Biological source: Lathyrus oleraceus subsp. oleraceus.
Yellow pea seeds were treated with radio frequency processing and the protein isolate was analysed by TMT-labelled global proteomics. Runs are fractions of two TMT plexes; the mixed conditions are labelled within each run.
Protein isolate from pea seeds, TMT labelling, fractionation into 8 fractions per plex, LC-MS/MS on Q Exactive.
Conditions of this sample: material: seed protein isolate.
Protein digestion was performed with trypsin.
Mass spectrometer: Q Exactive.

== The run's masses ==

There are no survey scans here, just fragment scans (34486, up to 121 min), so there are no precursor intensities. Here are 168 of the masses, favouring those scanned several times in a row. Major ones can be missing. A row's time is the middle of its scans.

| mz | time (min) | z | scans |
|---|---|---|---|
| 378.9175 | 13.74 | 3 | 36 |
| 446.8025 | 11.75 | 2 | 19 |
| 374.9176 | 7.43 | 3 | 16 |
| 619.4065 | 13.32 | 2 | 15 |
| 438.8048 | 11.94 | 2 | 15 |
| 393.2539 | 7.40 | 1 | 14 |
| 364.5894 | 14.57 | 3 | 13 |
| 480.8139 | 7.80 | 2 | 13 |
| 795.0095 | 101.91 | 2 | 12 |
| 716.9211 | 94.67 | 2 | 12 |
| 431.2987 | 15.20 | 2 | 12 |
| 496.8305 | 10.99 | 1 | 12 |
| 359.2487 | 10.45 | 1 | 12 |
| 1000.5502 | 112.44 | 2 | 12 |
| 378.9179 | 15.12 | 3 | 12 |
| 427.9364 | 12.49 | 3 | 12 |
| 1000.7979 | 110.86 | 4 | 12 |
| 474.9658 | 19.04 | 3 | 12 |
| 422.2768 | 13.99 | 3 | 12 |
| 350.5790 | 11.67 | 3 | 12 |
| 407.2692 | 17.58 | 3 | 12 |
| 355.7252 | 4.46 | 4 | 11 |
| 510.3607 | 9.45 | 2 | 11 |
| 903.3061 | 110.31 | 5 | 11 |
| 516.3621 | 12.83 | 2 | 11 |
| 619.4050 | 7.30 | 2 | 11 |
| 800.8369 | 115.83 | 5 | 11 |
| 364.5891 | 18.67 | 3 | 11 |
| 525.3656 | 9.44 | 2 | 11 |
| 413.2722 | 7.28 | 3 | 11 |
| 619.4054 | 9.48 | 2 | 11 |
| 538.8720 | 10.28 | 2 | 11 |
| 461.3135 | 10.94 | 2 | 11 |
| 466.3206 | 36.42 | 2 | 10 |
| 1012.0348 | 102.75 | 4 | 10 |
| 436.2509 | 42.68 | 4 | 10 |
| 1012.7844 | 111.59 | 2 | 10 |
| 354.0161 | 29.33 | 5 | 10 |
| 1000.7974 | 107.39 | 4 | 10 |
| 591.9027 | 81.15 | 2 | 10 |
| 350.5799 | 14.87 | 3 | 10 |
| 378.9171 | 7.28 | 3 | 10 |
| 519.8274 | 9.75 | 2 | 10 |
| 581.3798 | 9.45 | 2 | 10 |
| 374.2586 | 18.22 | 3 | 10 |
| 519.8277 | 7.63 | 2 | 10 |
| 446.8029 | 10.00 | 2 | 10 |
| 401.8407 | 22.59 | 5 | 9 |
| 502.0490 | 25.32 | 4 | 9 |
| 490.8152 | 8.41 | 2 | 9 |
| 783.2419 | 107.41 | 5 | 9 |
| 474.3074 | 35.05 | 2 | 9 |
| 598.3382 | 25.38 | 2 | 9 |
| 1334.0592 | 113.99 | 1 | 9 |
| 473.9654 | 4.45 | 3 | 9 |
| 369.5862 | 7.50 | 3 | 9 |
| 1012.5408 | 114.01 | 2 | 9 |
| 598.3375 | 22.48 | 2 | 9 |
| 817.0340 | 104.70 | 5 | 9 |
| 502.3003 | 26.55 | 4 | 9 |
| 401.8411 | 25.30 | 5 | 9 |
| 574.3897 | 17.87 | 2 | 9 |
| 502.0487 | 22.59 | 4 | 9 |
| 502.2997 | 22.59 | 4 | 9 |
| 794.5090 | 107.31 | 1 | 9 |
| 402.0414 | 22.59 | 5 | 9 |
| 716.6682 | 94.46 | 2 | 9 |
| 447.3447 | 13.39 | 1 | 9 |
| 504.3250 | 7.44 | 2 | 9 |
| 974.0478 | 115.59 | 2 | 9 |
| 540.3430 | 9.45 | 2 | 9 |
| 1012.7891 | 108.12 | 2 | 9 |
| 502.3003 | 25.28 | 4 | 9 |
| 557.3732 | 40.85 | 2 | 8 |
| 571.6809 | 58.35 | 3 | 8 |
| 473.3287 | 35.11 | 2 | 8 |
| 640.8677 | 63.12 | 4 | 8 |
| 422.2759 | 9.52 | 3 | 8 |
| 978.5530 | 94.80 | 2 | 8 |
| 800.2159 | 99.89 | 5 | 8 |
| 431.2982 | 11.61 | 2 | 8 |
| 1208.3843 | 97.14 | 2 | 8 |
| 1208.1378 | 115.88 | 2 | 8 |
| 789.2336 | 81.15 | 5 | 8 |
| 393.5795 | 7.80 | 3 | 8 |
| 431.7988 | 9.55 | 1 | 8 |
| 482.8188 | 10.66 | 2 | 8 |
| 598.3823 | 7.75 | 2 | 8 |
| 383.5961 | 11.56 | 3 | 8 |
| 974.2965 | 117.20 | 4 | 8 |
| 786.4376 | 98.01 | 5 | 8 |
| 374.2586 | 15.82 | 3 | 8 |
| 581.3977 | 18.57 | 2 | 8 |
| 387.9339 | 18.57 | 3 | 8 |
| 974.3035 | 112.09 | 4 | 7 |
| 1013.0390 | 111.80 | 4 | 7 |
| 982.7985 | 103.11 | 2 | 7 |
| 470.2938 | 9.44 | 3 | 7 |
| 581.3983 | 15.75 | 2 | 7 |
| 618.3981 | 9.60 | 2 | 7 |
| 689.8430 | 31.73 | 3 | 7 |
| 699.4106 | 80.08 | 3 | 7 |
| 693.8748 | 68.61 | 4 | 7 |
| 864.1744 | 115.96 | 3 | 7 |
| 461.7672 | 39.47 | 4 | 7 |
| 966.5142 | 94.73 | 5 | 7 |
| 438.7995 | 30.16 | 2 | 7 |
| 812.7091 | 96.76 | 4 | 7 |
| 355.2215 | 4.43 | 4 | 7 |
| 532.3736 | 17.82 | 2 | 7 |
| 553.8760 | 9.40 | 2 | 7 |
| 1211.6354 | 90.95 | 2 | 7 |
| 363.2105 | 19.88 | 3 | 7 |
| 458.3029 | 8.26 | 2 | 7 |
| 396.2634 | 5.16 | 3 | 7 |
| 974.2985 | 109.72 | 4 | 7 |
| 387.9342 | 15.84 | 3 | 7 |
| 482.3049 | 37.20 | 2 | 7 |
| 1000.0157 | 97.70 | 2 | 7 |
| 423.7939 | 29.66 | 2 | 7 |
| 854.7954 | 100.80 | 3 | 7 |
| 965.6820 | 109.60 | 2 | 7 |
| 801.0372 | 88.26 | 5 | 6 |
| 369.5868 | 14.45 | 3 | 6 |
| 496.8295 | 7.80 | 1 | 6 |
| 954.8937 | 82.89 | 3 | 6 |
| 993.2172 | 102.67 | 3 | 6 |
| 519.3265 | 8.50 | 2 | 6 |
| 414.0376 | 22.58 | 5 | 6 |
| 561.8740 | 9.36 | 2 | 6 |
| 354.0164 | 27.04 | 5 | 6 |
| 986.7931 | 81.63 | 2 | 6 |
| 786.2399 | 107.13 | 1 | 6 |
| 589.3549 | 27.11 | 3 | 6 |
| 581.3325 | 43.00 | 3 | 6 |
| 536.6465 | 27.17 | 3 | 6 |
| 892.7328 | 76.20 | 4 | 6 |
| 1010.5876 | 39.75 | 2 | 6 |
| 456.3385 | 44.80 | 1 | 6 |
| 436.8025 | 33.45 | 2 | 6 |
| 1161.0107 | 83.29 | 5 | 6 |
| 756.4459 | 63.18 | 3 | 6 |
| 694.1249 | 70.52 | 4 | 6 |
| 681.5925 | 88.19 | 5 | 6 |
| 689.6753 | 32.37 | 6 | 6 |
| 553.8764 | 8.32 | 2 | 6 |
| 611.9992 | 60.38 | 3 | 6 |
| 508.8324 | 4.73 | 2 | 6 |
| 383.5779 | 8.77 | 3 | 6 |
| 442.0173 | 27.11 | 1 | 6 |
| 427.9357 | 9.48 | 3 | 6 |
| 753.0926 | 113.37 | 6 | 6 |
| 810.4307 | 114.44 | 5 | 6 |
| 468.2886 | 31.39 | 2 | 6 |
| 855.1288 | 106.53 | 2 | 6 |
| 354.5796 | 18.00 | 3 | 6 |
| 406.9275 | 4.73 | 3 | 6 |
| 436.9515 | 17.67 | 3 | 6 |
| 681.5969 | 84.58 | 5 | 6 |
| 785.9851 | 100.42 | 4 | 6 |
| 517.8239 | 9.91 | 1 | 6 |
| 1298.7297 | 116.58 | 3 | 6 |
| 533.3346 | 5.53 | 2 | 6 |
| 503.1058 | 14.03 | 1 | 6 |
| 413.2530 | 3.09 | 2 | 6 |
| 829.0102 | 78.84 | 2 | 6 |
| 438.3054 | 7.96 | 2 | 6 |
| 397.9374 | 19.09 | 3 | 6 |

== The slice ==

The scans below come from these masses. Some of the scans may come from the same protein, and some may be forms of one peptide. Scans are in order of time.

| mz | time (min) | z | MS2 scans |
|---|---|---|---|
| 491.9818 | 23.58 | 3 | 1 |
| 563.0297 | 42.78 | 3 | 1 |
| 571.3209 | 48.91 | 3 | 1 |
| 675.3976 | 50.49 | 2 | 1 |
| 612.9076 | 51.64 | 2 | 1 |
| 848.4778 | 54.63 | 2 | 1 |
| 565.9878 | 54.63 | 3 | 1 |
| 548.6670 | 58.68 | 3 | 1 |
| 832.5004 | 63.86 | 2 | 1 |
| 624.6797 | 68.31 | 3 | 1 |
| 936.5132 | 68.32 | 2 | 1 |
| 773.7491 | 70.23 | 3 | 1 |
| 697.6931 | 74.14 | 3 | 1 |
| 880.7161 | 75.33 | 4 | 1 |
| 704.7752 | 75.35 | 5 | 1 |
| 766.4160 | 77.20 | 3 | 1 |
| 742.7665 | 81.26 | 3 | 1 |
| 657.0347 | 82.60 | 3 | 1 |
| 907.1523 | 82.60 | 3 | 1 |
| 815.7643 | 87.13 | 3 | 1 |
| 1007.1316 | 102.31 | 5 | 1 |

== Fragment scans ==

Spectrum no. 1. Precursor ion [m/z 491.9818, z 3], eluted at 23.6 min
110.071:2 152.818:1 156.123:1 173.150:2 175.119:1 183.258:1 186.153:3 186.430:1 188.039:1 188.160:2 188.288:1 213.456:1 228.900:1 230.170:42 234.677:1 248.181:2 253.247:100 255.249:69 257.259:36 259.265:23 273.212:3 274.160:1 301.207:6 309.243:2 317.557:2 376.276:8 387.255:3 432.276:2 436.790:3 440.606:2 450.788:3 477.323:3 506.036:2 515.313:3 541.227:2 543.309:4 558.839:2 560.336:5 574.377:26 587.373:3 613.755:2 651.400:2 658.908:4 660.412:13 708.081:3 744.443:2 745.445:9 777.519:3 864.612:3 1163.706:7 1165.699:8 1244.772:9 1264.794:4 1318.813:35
Ion assignments: y1 +K[TMT6plex] (376.28) | y2 +T (477.32) | y3 +P (574.38) | y6^2 +NQK[TMT6plex] (587.37) | b1 +[TMT6plex]-A (301.21) | b3 +NQ (543.31) | b4^2 +K[TMT6plex] (450.79) | a1 (273.21) | a2 (387.26) | a3 (515.31) | cleaved tag (230.17)
Best match: [TMT6plex]-ANQK[TMT6plex]PTK[TMT6plex]
Match probability: 0.80
Competing matches: anything else [0.20]
Source protein: Serine/arginine-rich splicing factor rs31 (KIW84_045501, A0A9D4XNB6), if the peptide is right

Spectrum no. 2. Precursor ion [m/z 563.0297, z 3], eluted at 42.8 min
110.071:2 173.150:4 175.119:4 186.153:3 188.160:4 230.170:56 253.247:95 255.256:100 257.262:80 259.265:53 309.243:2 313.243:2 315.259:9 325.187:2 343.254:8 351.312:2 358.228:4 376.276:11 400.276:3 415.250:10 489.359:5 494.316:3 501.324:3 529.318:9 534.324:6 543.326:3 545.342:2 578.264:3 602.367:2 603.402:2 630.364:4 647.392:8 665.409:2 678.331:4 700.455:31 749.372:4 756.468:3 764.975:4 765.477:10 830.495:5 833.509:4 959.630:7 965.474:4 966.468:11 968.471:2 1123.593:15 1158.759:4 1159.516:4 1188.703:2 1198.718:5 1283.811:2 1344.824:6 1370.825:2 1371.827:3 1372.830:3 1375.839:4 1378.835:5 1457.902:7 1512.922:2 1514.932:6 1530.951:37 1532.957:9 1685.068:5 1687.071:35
Ion assignments: y1 +K[TMT6plex] (376.28) | y2 +L (489.36) | y3 +N (603.40) | y4 +P (700.46) | y6 +TK[TMT6plex] (1158.76) | y8 +GE (1344.82) | b1 +[TMT6plex]-L (343.25) | b2 +G (400.28) | b3 +E (529.32) | b4 +T (630.36) | b5^2 +K[TMT6plex] (494.32) | b7 +PN (1198.72) | b6-17^2 (534.32) | a1 (315.26) | a3 (501.32) | a4 (602.37) | p (1687.07) | cleaved tag (230.17)
Best match: [TMT6plex]-LGETK[TMT6plex]PNLK[TMT6plex]
Match probability: 0.99
Source protein: Acetylornithine deacetylase (KIW84_025080, A0A9D4YHB1)

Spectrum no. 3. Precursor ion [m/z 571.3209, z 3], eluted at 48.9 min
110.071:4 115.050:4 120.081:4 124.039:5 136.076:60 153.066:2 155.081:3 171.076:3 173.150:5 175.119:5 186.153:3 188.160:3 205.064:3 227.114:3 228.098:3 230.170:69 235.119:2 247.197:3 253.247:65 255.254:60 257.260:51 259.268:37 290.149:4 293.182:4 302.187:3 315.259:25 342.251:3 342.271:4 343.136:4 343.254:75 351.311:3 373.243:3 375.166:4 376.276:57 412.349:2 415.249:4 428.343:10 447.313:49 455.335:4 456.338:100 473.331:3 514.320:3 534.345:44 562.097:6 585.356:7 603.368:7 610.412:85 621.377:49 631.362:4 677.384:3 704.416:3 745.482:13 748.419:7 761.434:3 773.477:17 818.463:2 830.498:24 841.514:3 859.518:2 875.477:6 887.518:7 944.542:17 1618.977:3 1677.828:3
Ion assignments: y1 +K[TMT6plex] (376.28) | y2 +A (447.31) | y3 +S (534.35) | y4 +S (621.38) | b1 +[TMT6plex]-I (343.25) | b2 +I (456.34) | b4 +PG (610.41) | b5 +Y (773.48) | b6 +G (830.50) | b7 +G (887.52) | b8 +G (944.54) | y4-18 (603.37) | y4-18^2 (302.19) | y5-64 (704.42) | y6-64 (761.43) | y8-64 (875.48) | a1 (315.26) | a2 (428.34) | a5 (745.48) | a7 (859.52) | internal GG (115.05) | internal PG (155.08) | internal GM[Oxidation] (205.06) | internal PGYG (375.17) | imm. Y (136.08) | cleaved tag (230.17)
Best match: [TMT6plex]-IIPGYGGGM[Oxidation]SSAK[TMT6plex]
Match probability: 0.99
Source protein: Enoyl-[acyl-carrier-protein] reductase [NADH], chloroplastic (KIW84_034698, A0A9D4Y040)

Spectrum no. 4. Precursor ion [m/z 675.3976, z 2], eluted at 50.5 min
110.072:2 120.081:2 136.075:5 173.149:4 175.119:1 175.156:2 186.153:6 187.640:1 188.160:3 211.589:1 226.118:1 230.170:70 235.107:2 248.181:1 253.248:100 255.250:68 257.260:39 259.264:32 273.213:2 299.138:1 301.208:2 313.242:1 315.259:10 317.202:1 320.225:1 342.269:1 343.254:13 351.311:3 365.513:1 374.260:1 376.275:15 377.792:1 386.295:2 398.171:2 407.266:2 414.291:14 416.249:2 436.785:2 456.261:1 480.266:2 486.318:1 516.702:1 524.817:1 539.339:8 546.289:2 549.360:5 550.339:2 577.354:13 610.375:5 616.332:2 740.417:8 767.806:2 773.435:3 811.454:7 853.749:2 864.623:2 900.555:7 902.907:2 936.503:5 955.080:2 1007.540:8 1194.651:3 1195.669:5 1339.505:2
Ion assignments: y1 +K[TMT6plex] (376.28) | y2 +Y (539.34) | y3 +A (610.38) | y4 +Y (773.44) | y5 +Y (936.50) | y6 +A (1007.54) | b1 +[TMT6plex]-I (343.25) | b2 +A (414.29) | b3 +Y (577.35) | b4 +Y (740.42) | b5 +A (811.45) | a1 (315.26) | a2 (386.30) | a3 (549.36) | internal AYY (398.17) | imm. Y (136.08) | cleaved tag (230.17)
Best match: [TMT6plex]-IAYYAYK[TMT6plex]
Match probability: 0.99
Source protein: Transmembrane protein 230 (KIW84_013934, A0A9D5GYP1)

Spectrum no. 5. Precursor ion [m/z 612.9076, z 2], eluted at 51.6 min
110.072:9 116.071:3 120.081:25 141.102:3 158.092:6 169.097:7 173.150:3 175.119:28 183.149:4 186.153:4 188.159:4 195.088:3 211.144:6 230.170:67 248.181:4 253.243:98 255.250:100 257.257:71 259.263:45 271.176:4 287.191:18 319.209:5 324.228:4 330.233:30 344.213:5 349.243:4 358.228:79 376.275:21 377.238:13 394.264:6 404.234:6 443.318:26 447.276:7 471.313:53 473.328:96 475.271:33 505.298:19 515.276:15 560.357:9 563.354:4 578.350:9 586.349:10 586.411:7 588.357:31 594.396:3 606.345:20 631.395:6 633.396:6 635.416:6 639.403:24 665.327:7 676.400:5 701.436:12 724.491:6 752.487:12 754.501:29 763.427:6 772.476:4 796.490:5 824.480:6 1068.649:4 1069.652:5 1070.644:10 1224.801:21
Ion assignments: y1 +K[TMT6plex] (376.28) | y2 +P (473.33) | y3 +L (586.41) | y5 +PA (754.50) | b1 +[TMT6plex]-G (287.19) | b2 +A (358.23) | b3 +I (471.31) | b5 +PA (639.40) | b6 +L (752.49) | a2 (330.23) | a3 (443.32) | a6 (724.49) | p (1224.80) | cleaved tag (230.17)
Best match: [TMT6plex]-GAIPALPK[TMT6plex]
Match probability: 0.99
Source protein: fructokinase (KIW84_057973, A0A9D4X4P7)

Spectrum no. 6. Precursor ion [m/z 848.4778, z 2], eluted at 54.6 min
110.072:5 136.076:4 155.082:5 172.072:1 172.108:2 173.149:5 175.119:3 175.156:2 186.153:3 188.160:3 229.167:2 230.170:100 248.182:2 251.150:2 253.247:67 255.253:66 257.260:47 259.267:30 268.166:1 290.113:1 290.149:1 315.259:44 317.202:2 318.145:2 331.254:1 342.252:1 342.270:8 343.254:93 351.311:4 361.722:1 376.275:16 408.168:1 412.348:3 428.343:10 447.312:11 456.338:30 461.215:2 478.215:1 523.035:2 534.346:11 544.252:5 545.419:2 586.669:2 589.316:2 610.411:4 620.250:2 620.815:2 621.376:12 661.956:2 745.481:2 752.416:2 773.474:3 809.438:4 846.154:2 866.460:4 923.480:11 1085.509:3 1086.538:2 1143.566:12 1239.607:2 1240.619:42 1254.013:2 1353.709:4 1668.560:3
Relative to scan 3, the neutral mass is about 16.00 Da lighter. Shared peaks include that scan's b1, b2, b4, b5, y1, y2, y3 and y4.
Ion assignments: y1 +K[TMT6plex] (376.28) | y2 +A (447.31) | y3 +S (534.35) | y4 +S (621.38) | y5 +M (752.42) | y6 +G (809.44) | y7 +G (866.46) | y8 +G (923.48) | y9 +Y (1086.54) | y10 +G (1143.57) | y11 +P (1240.62) | y11^2 (620.82) | y12 +I (1353.71) | b1 +[TMT6plex]-I (343.25) | b2 +I (456.34) | b4 +PG (610.41) | b5 +Y (773.47) | a1 (315.26) | a2 (428.34) | a5 (745.48) | internal PG (155.08) | internal GGG (172.07) | internal IPG (268.17) | internal PGY (318.15) | imm. Y (136.08) | cleaved tag (230.17)
Best match: [TMT6plex]-IIPGYGGGMSSAK[TMT6plex]
Match probability: 0.99
Source protein: Enoyl-[acyl-carrier-protein] reductase [NADH], chloroplastic (KIW84_034698, A0A9D4Y040)

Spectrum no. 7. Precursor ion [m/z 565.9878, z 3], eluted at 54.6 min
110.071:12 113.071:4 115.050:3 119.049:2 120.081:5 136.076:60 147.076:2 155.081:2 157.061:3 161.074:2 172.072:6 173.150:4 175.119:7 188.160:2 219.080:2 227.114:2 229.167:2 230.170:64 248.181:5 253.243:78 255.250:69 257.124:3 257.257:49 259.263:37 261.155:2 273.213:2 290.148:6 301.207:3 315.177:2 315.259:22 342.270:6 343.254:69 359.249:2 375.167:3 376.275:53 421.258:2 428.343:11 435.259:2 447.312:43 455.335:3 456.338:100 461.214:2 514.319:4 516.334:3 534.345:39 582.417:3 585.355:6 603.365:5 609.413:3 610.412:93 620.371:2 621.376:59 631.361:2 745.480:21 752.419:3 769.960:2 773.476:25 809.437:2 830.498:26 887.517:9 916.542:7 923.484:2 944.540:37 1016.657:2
The same neutral mass as scan 6, at another charge and at about the same time. The peaks in common include scan 6's b5, y1, y2, y3, y4, y5, y6 and y8.
Ion assignments: y1 +K[TMT6plex] (376.28) | y2 +A (447.31) | y3 +S (534.35) | y4 +S (621.38) | y5 +M (752.42) | y6 +G (809.44) | y8 +GG (923.48) | b1 +[TMT6plex]-I (343.25) | b2 +I (456.34) | b4 +PG (610.41) | b5 +Y (773.48) | b6 +G (830.50) | b7 +G (887.52) | b8 +G (944.54) | y1-17 (359.25) | y3-18 (516.33) | y4-18 (603.37) | a1 (315.26) | a2 (428.34) | a4 (582.42) | a5 (745.48) | a8 (916.54) | internal GG (115.05) | internal PG (155.08) | internal GGG (172.07) | internal MS (219.08) | internal PGYG (375.17) | imm. Y (136.08) | cleaved tag (230.17)
Best match: [TMT6plex]-IIPGYGGGMSSAK[TMT6plex]
Match probability: 0.99
Source protein: Enoyl-[acyl-carrier-protein] reductase [NADH], chloroplastic (KIW84_034698, A0A9D4Y040)

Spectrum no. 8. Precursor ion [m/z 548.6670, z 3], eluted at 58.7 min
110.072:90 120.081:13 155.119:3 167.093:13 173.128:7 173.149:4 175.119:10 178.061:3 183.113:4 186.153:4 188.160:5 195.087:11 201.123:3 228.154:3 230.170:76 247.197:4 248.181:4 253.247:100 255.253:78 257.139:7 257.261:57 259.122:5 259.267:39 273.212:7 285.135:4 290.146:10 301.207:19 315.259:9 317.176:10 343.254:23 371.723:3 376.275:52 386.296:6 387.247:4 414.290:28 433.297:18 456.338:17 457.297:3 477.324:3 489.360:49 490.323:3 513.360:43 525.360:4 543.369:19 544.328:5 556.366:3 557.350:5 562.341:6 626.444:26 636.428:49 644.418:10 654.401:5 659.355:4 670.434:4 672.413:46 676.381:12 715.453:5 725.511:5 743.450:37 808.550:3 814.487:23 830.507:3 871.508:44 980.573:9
Ion assignments: y1 +K[TMT6plex] (376.28) | y2 +L (489.36) | y3 +F (636.43) | y4^2 +H (387.25) | y5 +G (830.51) | b1 +[TMT6plex]-I (343.25) | b2 +L (456.34) | b3 +S (543.37) | b4 +E (672.41) | b5 +A (743.45) | b6 +A (814.49) | b7 +G (871.51) | b3-18 (525.36) | b4-18 (654.40) | a1 (315.26) | a4 (644.42) | a5 (715.45) | internal GH-28 (167.09) | internal LS-28 (173.13) | internal LS-18 (183.11) | internal GH (195.09) | internal LS (201.12) | internal HF-28 (257.14) | internal HF (285.14) | imm. H (110.07) | imm. F (120.08) | cleaved tag (230.17)
Best match: [TMT6plex]-ILSEAAGHFLK[TMT6plex]
Match probability: 0.99
Source protein: Proteasome activator subunit 4 (KIW84_054632, A0A9D4WVV0)

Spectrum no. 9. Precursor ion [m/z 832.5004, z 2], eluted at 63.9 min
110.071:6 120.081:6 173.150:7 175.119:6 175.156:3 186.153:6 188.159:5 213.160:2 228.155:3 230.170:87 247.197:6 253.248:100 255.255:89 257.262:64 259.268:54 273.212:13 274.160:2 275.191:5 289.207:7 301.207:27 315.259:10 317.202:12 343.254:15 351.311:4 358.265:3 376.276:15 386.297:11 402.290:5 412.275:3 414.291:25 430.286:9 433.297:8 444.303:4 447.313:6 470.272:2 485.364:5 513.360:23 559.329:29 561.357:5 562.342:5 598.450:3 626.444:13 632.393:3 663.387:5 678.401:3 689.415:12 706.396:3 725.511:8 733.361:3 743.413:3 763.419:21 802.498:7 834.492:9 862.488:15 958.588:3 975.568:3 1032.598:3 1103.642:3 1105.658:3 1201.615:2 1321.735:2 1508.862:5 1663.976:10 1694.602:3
Ion assignments: y1 +K[TMT6plex] (376.28) | y2 +A (447.31) | y3 +N (561.36) | y4 +A (632.39) | y5 +G (689.42) | y6 +I (802.50) | y8 +GV (958.59) | y9 +F (1105.66) | y11 +TD (1321.74) | b1 +[TMT6plex]-L (343.25) | b2 +T (444.30) | b3 +D (559.33) | b4 +F (706.40) | b5 +G (763.42) | b6 +V (862.49) | b7 +I (975.57) | b8 +G (1032.60) | y1-18 (358.27) | y2-17 (430.29) | a1 (315.26) | a4 (678.40) | a6 (834.49) | p (1663.98) | imm. F (120.08) | cleaved tag (230.17)
Best match: [TMT6plex]-LTDFGVIGANAK[TMT6plex]
Match probability: 0.90
Source protein: Monodehydroascorbate reductase (Q40977)

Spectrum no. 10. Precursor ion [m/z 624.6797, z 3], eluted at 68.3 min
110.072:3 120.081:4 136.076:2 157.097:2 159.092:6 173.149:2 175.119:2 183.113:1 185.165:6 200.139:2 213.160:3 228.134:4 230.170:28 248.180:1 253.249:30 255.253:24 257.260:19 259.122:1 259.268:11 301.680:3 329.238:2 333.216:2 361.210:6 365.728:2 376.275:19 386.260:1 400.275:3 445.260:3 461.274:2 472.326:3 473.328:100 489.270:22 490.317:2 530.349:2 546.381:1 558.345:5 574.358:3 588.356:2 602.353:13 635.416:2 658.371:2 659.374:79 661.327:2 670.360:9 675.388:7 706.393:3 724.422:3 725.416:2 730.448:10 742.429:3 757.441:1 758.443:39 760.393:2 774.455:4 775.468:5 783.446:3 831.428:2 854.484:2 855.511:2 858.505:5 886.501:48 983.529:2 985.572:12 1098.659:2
Ion assignments: y1 +R (175.12) | y6 (661.33) | y7 +V (760.39) | y8 +A (831.43) | b2 +[TMT6plex]-TN (445.26) | b3 +I (558.35) | b5 +PS (742.43) | b6 +I (855.51) | b5-18 (724.42) | a3 (530.35) | imm. W (159.09) | cleaved tag (230.17)
Best match: [TMT6plex]-TNIPSIWAVGDVTNR
Match probability: 0.90
Source protein: Glutathione reductase, cytosolic (Q43621)
Another precursor seems to contribute: [TMT6plex]-MQLGVQVLVSDPK[TMT6plex] (3+), giving y1 (376.28) | y2 (473.33) | b2 (489.27) | y3 (588.36) | b3 (602.35) | b4 (659.37) | y4 (675.39) | b5 (758.44) | y5 (774.46) | b6 (886.50) | b7 (985.57) | b8 (1098.66)

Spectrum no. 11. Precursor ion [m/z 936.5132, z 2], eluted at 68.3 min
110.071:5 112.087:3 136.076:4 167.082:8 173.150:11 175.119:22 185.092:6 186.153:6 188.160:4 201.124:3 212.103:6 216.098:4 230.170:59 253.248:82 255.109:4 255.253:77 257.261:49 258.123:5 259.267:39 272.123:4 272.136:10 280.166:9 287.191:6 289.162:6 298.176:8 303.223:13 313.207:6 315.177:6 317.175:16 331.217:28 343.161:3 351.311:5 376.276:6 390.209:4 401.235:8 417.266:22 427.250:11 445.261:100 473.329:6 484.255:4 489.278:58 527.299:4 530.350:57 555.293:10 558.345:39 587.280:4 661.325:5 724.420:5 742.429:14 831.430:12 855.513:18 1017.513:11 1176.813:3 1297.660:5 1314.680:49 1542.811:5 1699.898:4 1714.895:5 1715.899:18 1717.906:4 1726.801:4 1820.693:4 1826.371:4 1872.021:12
The same neutral mass as scan 10, in a different charge state and at about the same time. Shared peaks include that scan's b2, b3, b5, b6, y1, y6 and y8.
Ion assignments: y1 +R (175.12) | y2 +N (289.16) | y3 +T (390.21) | y4 +V (489.28) | y6 +GD (661.33) | y8 +AV (831.43) | y9 +W (1017.51) | y12 +PSI (1314.68) | b1 +[TMT6plex]-T (331.22) | b2 +N (445.26) | b3 +I (558.35) | b5 +PS (742.43) | b6 +I (855.51) | y2-17 (272.14) | y5-17 (587.28) | y12-17 (1297.66) | b2-18 (427.25) | b5-18 (724.42) | a1 (303.22) | a2 (417.27) | a3 (530.35) | p (1872.02) | internal PS-18 (167.08) | internal PS (185.09) | internal SI (201.12) | internal TN (216.10) | internal WA (258.12) | internal VGD (272.12) | internal IPS-18 (280.17) | internal IPS (298.18) | internal AVGD (343.16) | internal PSIW (484.26) | internal PSIWA (555.29) | imm. R-17 (112.09) | cleaved tag (230.17)
Best match: [TMT6plex]-TNIPSIWAVGDVTNR
Match probability: 0.99
Source protein: Glutathione reductase, cytosolic (Q43621)

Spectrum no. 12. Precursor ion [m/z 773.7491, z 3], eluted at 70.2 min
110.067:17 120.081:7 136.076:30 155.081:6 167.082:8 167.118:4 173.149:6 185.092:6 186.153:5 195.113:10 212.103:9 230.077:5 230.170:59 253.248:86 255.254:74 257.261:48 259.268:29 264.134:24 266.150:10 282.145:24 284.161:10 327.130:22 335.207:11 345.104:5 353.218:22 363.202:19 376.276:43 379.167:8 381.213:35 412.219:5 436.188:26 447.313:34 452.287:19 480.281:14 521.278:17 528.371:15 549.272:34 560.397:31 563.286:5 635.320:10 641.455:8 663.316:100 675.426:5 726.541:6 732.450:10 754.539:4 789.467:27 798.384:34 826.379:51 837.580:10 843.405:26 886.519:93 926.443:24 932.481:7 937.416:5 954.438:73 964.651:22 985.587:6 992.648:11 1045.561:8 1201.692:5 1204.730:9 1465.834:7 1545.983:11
Ion assignments: y1 +K[+229.1629] (376.28) | y2 +A (447.31) | y3 +L (560.40) | y4 +D (675.43) | y5 +G (732.45) | y6 +G (789.47) | y7 +P (886.52) | y8 +V (985.59) | b1 +[+229.1629]-C[+45.9877] (379.17) | b2 +G (436.19) | b3 +I (549.27) | b4 +N (663.32) | b5 +Y (826.38) | b6 +Q (954.44) | b6-17 (937.42) | a3 (521.28) | a4 (635.32) | a5 (798.38) | a6 (926.44) | internal PG (155.08) | internal PS-18 (167.08) | internal PP-28 (167.12) | internal PS (185.09) | internal PP (195.11) | internal PGG (212.10) | internal GGD (230.08) | internal PPS-18 (264.13) | internal PSV-18 (266.15) | internal PPS (282.15) | internal PSV (284.16) | internal PGGD (327.13) | internal VVPG (353.22) | internal PPSV (381.21) | internal PPSVV (480.28) | imm. Y (136.08) | cleaved tag (230.17)
Best match: [+229.1629]-C[+45.9877]GINYQPPSVVPGGDLAK[+229.1629]
Match probability: 0.90
Source protein: Tubulin alpha chain (KIW84_071837, A0A9D4VJQ6)

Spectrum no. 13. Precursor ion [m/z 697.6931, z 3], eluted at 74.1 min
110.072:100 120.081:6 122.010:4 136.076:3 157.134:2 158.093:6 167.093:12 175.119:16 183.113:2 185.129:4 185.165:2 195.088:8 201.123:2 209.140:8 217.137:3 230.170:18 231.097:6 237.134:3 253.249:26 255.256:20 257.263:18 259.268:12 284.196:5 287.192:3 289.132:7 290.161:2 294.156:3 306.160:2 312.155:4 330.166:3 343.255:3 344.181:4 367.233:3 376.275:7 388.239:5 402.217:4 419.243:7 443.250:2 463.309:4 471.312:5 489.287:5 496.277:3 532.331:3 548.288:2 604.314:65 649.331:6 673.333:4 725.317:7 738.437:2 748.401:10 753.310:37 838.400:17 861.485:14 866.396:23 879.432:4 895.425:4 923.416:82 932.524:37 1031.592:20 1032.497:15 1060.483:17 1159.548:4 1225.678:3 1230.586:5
Ion assignments: y1 +R (175.12) | y2 +M (306.16) | y3 +L (419.24) | y4 +E (548.29) | y5 +T (649.33) | y6 +V (748.40) | y7 +L (861.49) | y8 +A (932.52) | y9 +V (1031.59) | y11 +GH (1225.68) | b1 +[+229.1629]-G (287.19) | b2 +T (388.24) | b3 +T (489.29) | b4 +D (604.31) | b5 +C[+45.9877] (753.31) | b6 +L (866.40) | b7 +G (923.42) | b8 +H (1060.48) | b9 +V (1159.55) | b10 +A (1230.59) | y1-17 (158.09) | y2-17 (289.13) | y3-17 (402.22) | a5 (725.32) | a6 (838.40) | a7 (895.43) | internal AL-28 (157.13) | internal GH-28 (167.09) | internal VT-18 (183.11) | internal AL (185.13) | internal GH (195.09) | internal VT (201.12) | internal HV-28 (209.14) | internal TE (231.10) | internal HV (237.13) | internal VAL (284.20) | internal GHV (294.16) | internal VTE-18 (312.16) | internal VTE (330.17) | internal TEL (344.18) | internal LVTE (443.25) | imm. H (110.07) | cleaved tag (230.17)
Best match: [+229.1629]-GTTDC[+45.9877]LGHVALVTELMR
Match probability: 0.90
Source protein: Acetylornithine deacetylase (KIW84_025080, A0A9D4YHB1)

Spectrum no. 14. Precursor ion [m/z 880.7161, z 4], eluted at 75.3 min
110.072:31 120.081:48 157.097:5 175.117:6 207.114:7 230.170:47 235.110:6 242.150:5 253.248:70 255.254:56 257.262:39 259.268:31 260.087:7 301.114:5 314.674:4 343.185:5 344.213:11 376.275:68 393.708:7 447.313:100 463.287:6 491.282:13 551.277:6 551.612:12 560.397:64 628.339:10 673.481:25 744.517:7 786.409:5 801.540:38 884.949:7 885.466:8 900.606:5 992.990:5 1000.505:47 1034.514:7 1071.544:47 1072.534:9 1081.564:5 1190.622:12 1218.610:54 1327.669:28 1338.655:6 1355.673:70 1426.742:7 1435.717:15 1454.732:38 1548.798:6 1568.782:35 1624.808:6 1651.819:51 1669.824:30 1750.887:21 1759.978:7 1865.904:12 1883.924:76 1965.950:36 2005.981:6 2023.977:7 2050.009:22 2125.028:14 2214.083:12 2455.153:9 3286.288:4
Ion assignments: y1 +K[TMT6plex] (376.28) | y2 +A (447.31) | y3 +L (560.40) | y4 +L (673.48) | y5 +A (744.52) | y6 +G (801.54) | y7 +V (900.61) | b1 +[TMT6plex]-N (344.21) | b2 +F (491.28) | b3 +H (628.34) | b3^2 (314.67) | b4^2 +G (343.19) | b5 +T (786.41) | b5^2 (393.71) | b7 +VD (1000.51) | b8 +A (1071.54) | b9 +F (1218.61) | b10 +H (1355.67) | b11 +V (1454.73) | b12 +N (1568.78) | b13 +T (1669.82) | b14^2 +V (884.95) | b15 +D (1883.92) | b16^2 +T (992.99) | b19 +TGA (2214.08) | b13-18 (1651.82) | b14-18 (1750.89) | b15-18 (1865.90) | b17-18^2 (1034.51) | b18-18 (2125.03) | b22-18 (2455.15) | a2 (463.29) | a9 (1190.62) | a10 (1327.67) | a11 (1426.74) | internal VG (157.10) | internal SF-28 (207.11) | internal SF (235.11) | internal GAL (242.15) | internal GDS (260.09) | internal GAGD (301.11) | imm. H (110.07) | imm. F (120.08) | cleaved tag (230.17)
Best match: [TMT6plex]-NFHGTVDAFHVNTVDTTGAGDSFVGALLAK[TMT6plex]
Match probability: 0.99
Source protein: fructokinase (KIW84_057973, A0A9D4X4P7)

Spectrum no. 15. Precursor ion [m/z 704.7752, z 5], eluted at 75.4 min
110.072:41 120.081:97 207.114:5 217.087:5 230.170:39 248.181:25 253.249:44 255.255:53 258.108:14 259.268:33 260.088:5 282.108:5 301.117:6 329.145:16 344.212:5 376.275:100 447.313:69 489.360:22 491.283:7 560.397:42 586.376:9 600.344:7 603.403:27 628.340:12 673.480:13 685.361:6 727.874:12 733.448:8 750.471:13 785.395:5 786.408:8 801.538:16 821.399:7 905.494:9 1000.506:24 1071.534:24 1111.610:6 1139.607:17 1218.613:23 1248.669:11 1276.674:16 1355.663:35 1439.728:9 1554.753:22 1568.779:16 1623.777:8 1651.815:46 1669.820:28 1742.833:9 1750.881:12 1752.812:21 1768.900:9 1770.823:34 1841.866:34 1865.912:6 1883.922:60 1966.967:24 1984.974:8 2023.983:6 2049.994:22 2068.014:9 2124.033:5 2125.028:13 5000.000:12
The same neutral mass as scan 14, in a different charge state and at about the same time. Recurring here: scan 14's b12, b13, b15, y1, y2, y3, y4 and y6.
Ion assignments: y1 +K[TMT6plex] (376.28) | y2 +A (447.31) | y3 +L (560.40) | y4 +L (673.48) | y6 +GA (801.54) | b1 +[TMT6plex]-N (344.21) | b2 +F (491.28) | b3 +H (628.34) | b4 +G (685.36) | b5 +T (786.41) | b7 +VD (1000.51) | b8 +A (1071.53) | b9 +F (1218.61) | b10 +H (1355.66) | b11^2 +V (727.87) | b12 +N (1568.78) | b13 +T (1669.82) | b14 +V (1768.90) | b15 +D (1883.92) | b16 +T (1984.97) | b13-18 (1651.82) | b14-18 (1750.88) | b15-18 (1865.91) | b16-18 (1966.97) | b17-18 (2068.01) | b18-18 (2125.03) | a3 (600.34) | internal GDS (260.09) | imm. H (110.07) | imm. F (120.08) | cleaved tag (230.17)
Best match: [TMT6plex]-NFHGTVDAFHVNTVDTTGAGDSFVGALLAK[TMT6plex]
Match probability: 0.99
Source protein: fructokinase (KIW84_057973, A0A9D4X4P7)

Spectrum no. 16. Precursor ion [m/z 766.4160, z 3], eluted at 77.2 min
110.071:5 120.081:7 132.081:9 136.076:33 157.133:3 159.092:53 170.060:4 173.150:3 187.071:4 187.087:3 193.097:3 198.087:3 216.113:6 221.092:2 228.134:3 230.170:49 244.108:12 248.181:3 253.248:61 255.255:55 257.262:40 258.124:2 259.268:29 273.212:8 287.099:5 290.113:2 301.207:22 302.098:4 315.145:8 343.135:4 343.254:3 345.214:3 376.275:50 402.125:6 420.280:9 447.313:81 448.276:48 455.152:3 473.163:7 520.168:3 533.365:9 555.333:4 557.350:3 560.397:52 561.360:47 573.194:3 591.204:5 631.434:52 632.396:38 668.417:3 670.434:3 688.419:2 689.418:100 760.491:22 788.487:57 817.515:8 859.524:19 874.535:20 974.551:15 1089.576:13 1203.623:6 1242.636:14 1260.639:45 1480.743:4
Ion assignments: y1 +K[TMT6plex] (376.28) | y2 +A (447.31) | y3 +I (560.40) | y4 +A (631.43) | y5 +W (817.52) | y6 +G (874.54) | b1 +[TMT6plex]-A (301.21) | b2 +F (448.28) | b3 +I (561.36) | b4 +A (632.40) | b5 +G (689.42) | b6 +V (788.49) | b7 +A (859.52) | b8 +D (974.55) | b9 +D (1089.58) | b10 +N (1203.62) | b11 +G (1260.64) | b11-18 (1242.64) | a1 (273.21) | a2 (420.28) | a3 (533.37) | a6 (760.49) | internal AD (187.07) | internal GY-28 (193.10) | internal GW-28 (216.11) | internal GY (221.09) | internal AGV (228.13) | internal GW (244.11) | internal WA (258.12) | internal DNG (287.10) | internal ADD (302.10) | internal GWA (315.15) | internal DDNG (402.13) | imm. F (120.08) | imm. Y (136.08) | imm. W (159.09) | cleaved tag (230.17)
Best match: [TMT6plex]-AFIAGVADDNGYGWAIAK[TMT6plex]
Match probability: 0.99
Source protein: Enoyl-[acyl-carrier-protein] reductase [NADH], chloroplastic (KIW84_034698, A0A9D4Y040)

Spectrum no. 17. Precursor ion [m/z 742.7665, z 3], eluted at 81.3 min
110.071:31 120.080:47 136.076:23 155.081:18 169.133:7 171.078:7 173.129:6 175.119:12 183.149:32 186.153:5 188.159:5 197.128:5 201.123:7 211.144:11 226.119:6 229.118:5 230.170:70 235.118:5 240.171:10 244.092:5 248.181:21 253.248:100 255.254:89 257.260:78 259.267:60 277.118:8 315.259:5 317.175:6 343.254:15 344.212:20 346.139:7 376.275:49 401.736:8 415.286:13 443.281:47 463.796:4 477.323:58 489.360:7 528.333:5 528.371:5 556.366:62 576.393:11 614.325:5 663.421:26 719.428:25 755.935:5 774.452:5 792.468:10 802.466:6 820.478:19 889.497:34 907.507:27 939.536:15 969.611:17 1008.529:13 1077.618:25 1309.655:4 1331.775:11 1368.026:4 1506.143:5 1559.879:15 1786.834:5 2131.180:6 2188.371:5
Ion assignments: y1 +K[TMT6plex] (376.28) | y2 +T (477.32) | y3 +V (576.39) | y4 +S (663.42) | y5 +E (792.47) | y6 +F (939.54) | b1 +[TMT6plex]-N (344.21) | b2 +V (443.28) | b3 +I (556.37) | b4 +Y (719.43) | b5 +T (820.48) | b6 +S (907.51) | b8 +IG (1077.62) | y5-18 (774.45) | b5-18 (802.47) | b6-18 (889.50) | a2 (415.29) | a3 (528.37) | internal GP (155.08) | internal SI-28 (173.13) | internal PI-28 (183.15) | internal SI (201.12) | internal PI (211.14) | internal FE (277.12) | imm. F (120.08) | imm. Y (136.08) | cleaved tag (230.17)
Best match: [TMT6plex]-NVIYTSIGPIFESVTK[TMT6plex]
Match probability: 0.99
Source protein: Uncharacterized protein (KIW84_061269, A0A9D4W525)

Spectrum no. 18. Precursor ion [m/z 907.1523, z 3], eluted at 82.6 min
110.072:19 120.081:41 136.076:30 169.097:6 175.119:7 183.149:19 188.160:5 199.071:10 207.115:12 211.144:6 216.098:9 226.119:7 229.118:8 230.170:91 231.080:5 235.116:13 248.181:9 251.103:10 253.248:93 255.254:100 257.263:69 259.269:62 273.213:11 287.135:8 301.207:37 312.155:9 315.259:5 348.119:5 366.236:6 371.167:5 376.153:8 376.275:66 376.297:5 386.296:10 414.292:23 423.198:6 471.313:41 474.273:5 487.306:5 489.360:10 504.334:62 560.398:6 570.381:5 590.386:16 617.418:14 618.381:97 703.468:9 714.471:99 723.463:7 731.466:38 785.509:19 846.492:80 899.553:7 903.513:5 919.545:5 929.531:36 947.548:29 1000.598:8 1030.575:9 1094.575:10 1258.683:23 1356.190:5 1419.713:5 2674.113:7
Ion assignments: y1 +K[TMT6plex] (376.28) | y2 +Q (504.33) | y3 +I (617.42) | y4 +P (714.47) | y5 +A (785.51) | y6 +N (899.55) | y7 +T (1000.60) | b1 +[TMT6plex]-A (301.21) | b2 +I (414.29) | b3 +G (471.31) | b4 +F (618.38) | b5 +I (731.47) | b6 +D (846.49) | b7 +T (947.55) | y2-17 (487.31) | b7-18 (929.53) | a1 (273.21) | a2 (386.30) | a4 (590.39) | a5 (703.47) | a7 (919.55) | internal AP (169.10) | internal PI-28 (183.15) | internal PI (211.14) | internal TN (216.10) | internal ID (229.12) | internal YS (251.10) | internal TNA (287.14) | imm. F (120.08) | imm. Y (136.08) | cleaved tag (230.17)
Best match: [TMT6plex]-AIGFIDTMIDYSYTNAPIQK[TMT6plex]
Match probability: 0.99
Source protein: Enoyl-[acyl-carrier-protein] reductase [NADH], chloroplastic (KIW84_034698, A0A9D4Y040)

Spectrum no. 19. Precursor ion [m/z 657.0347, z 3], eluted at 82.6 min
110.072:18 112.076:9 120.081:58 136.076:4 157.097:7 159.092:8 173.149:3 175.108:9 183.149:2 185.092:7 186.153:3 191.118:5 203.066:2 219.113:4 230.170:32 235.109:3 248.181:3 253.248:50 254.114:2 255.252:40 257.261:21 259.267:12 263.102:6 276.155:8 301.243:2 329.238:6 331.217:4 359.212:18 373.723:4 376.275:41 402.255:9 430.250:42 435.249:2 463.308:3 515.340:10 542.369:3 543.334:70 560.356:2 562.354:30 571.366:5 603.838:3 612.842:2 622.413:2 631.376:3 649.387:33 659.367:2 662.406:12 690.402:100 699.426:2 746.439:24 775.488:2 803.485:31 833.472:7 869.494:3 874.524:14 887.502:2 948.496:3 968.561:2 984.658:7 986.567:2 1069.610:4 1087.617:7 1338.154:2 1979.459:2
Ion assignments: y1 +K[TMT6plex] (376.28) | y2 +W (562.35) | y3 +S (649.39) | y4 +P (746.44) | y4^2 (373.72) | y5 +S (833.47) | y6 +D (948.50) | b1 +[TMT6plex]-E (359.21) | b2 +A (430.25) | b3 +I (543.33) | b4 +F (690.40) | b5 +L (803.49) | b6 +A (874.52) | y3-18 (631.38) | a1 (331.22) | a2 (402.26) | a3 (515.34) | a4 (662.41) | a5 (775.49) | internal SP-28 (157.10) | internal SP (185.09) | internal AF-28 (191.12) | internal DS (203.07) | internal AF (219.11) | internal FD-28 (235.11) | internal FD (263.10) | imm. F (120.08) | imm. W (159.09) | cleaved tag (230.17)
Best match: [TMT6plex]-EAIFLAFDSPSWK[TMT6plex]
Match probability: 0.99
Source protein: Proteasome activator subunit 4 (KIW84_054632, A0A9D4WVV0)

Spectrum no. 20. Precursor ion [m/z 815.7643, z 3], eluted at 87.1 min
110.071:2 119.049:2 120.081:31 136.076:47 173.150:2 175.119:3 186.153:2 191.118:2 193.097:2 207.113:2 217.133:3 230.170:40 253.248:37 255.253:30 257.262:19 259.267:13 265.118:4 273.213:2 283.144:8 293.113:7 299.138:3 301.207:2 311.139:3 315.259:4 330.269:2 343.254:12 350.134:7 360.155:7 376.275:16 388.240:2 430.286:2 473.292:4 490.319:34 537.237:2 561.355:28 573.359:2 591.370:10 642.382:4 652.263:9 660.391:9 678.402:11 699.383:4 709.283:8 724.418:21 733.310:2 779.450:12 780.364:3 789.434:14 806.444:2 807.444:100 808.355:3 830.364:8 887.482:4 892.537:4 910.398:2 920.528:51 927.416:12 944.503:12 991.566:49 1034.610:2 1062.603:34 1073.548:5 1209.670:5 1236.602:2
Ion assignments: y1 +K[TMT6plex] (376.28) | y3 +AN (561.36) | y4 +Y (724.42) | y5 +Y (887.48) | y6 +G (944.50) | y7 +E (1073.55) | y8 +Y (1236.60) | b1 +[TMT6plex]-L (343.25) | b2 +F (490.32) | b3 +T (591.37) | b4 +S (678.40) | b5 +E (807.44) | b6 +I (920.53) | b7 +A (991.57) | b8 +A (1062.60) | b9 +F (1209.67) | y2-17 (473.29) | b3-18 (573.36) | b4-18 (660.39) | b5-18 (789.43) | a1 (315.26) | a5 (779.45) | a6 (892.54) | a8 (1034.61) | internal YE-28 (265.12) | internal FY-28 (283.14) | internal YE (293.11) | internal FY (311.14) | internal YEG (350.13) | imm. F (120.08) | imm. Y (136.08) | cleaved tag (230.17)
Best match: [TMT6plex]-LFTSEIAAFYEGYYANK[TMT6plex]
Match probability: 0.99
Source protein: Monodehydroascorbate reductase (Q40977)

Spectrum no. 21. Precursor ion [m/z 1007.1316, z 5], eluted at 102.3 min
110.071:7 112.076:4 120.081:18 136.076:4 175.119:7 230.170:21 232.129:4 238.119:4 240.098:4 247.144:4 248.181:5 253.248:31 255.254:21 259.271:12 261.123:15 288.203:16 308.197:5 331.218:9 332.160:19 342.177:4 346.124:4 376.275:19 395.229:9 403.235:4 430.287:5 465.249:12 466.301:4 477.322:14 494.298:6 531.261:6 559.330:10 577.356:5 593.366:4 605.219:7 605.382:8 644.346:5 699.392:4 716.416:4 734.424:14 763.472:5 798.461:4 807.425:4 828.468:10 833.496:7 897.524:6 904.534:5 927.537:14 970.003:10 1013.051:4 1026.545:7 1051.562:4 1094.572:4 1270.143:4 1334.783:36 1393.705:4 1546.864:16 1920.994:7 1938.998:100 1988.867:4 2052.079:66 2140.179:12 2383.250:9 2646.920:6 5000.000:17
Ion assignments: y1 +K[+229.1629] (376.28) | y2 +T (477.32) | y3 +Q (605.38) | y4 +E (734.42) | y5 +V (833.50) | y6 +A (904.53) | y18 (2140.18) | b1 +[+229.1629]-T (331.22) | b2 +V (430.29) | b3 +F (577.36) | b9 (1334.78) | b10^2 +P (716.42) | b11 +D (1546.86) | b14 +YND (1939.00) | b14^2 (970.00) | b15 +I (2052.08) | b15^2 (1026.55) | b18 +PYA (2383.25) | y17-18^2 (1013.05) | b14-18 (1920.99) | internal VF (247.14) | internal PY (261.12) | internal IPP (308.20) | internal PYA (332.16) | internal SEE (346.12) | internal PPLS (395.23) | internal PPLSV (494.30) | internal PPLSVV (593.37) | internal PDYND (605.22) | imm. F (120.08) | imm. Y (136.08) | cleaved tag (230.17)
Best match: [+229.1629]-TVFGGQASK[+229.1629]PDYNDIPYAVFC[+45.9877]IPPLSVVGLSEEQAVEQTK[+229.1629] selected as M+1
Match probability: 0.90
Source protein: Glutathione reductase, cytosolic (Q43621)

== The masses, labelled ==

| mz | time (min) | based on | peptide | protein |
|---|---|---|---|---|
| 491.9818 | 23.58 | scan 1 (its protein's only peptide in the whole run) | [TMT6plex]-ANQK[TMT6plex]PTK[TMT6plex] (uncertain) | Serine/arginine-rich splicing factor rs31 (A0A9D4XNB6), if the peptide is right (rests on one peptide) |
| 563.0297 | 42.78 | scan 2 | [TMT6plex]-LGETK[TMT6plex]PNLK[TMT6plex] | Acetylornithine deacetylase (A0A9D4YHB1) |
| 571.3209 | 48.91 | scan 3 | [TMT6plex]-IIPGYGGGM[Oxidation]SSAK[TMT6plex] | Enoyl-[acyl-carrier-protein] reductase [NADH], chloroplastic (A0A9D4Y040) |
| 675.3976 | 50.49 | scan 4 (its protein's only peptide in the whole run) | [TMT6plex]-IAYYAYK[TMT6plex] | Transmembrane protein 230 (A0A9D5GYP1) (rests on one peptide) |
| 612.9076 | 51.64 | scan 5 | [TMT6plex]-GAIPALPK[TMT6plex] | fructokinase (A0A9D4X4P7) |
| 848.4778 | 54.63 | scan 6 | [TMT6plex]-IIPGYGGGMSSAK[TMT6plex] | Enoyl-[acyl-carrier-protein] reductase [NADH], chloroplastic (A0A9D4Y040) |
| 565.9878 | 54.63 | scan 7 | [TMT6plex]-IIPGYGGGMSSAK[TMT6plex] | Enoyl-[acyl-carrier-protein] reductase [NADH], chloroplastic (A0A9D4Y040) |
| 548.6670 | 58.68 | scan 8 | [TMT6plex]-ILSEAAGHFLK[TMT6plex] | Proteasome activator subunit 4 (A0A9D4WVV0) |
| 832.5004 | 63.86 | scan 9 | [TMT6plex]-LTDFGVIGANAK[TMT6plex] | Monodehydroascorbate reductase (Q40977) |
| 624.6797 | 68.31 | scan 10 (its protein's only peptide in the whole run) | [TMT6plex]-TNIPSIWAVGDVTNR | Glutathione reductase, cytosolic (Q43621) (rests on one peptide) |
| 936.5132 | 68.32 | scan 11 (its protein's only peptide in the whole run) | [TMT6plex]-TNIPSIWAVGDVTNR | Glutathione reductase, cytosolic (Q43621) (rests on one peptide) |
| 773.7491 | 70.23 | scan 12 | [+229.1629]-C[+45.9877]GINYQPPSVVPGGDLAK[+229.1629] | Tubulin alpha chain (A0A9D4VJQ6) |
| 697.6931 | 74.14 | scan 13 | [+229.1629]-GTTDC[+45.9877]LGHVALVTELMR | Acetylornithine deacetylase (A0A9D4YHB1) |
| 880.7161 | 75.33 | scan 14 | [TMT6plex]-NFHGTVDAFHVNTVDTTGAGDSFVGALLAK[TMT6plex] | fructokinase (A0A9D4X4P7) |
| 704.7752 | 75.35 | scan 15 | [TMT6plex]-NFHGTVDAFHVNTVDTTGAGDSFVGALLAK[TMT6plex] | fructokinase (A0A9D4X4P7) |
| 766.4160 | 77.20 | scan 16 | [TMT6plex]-AFIAGVADDNGYGWAIAK[TMT6plex] | Enoyl-[acyl-carrier-protein] reductase [NADH], chloroplastic (A0A9D4Y040) |
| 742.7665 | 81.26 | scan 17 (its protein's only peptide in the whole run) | [TMT6plex]-NVIYTSIGPIFESVTK[TMT6plex] | Uncharacterized protein (A0A9D4W525) (rests on one peptide) |
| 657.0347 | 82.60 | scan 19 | [TMT6plex]-EAIFLAFDSPSWK[TMT6plex] | Proteasome activator subunit 4 (A0A9D4WVV0) |
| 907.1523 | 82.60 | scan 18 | [TMT6plex]-AIGFIDTMIDYSYTNAPIQK[TMT6plex] | Enoyl-[acyl-carrier-protein] reductase [NADH], chloroplastic (A0A9D4Y040) |
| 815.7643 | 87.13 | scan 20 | [TMT6plex]-LFTSEIAAFYEGYYANK[TMT6plex] | Monodehydroascorbate reductase (Q40977) |
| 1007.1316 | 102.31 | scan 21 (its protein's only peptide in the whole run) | [+229.1629]-TVFGGQASK[+229.1629]PDYNDIPYAVFC[+45.9877]IPPLSVVGLSEEQAVEQTK[+229.1629] selected as M+1 | Glutathione reductase, cytosolic (Q43621) (rests on one peptide) |

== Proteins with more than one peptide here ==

- Scans 2 and 13: 2 peptides of Acetylornithine deacetylase (KIW84_025080, A0A9D4YHB1). These scans cover residues 129-145 and 147-155 of its 438 residues.
- Scans 3, 6, 7, 16 and 18: 3 peptides of Enoyl-[acyl-carrier-protein] reductase [NADH], chloroplastic (KIW84_034698, A0A9D4Y040). These scans cover residues 94-111, 267-279 and 316-335 of its 390 residues.
- Scans 5, 14 and 15: 2 peptides of fructokinase (KIW84_057973, A0A9D4X4P7). These scans cover residues 250-279 and 312-319 of its 329 residues.
- Scans 8 and 19: 2 peptides of Proteasome activator subunit 4 (KIW84_054632, A0A9D4WVV0). These scans cover residues 698-710 and 1161-1171 of its 1817 residues.
- Scans 9 and 20: 2 peptides of Monodehydroascorbate reductase (Q40977). These scans cover residues 128-139 and 201-217 of its 433 residues.
- Scans 10, 11 and 21: 2 peptides of Glutathione reductase, cytosolic (Q43621). These scans cover residues 327-341 and 358-397 of its 498 residues.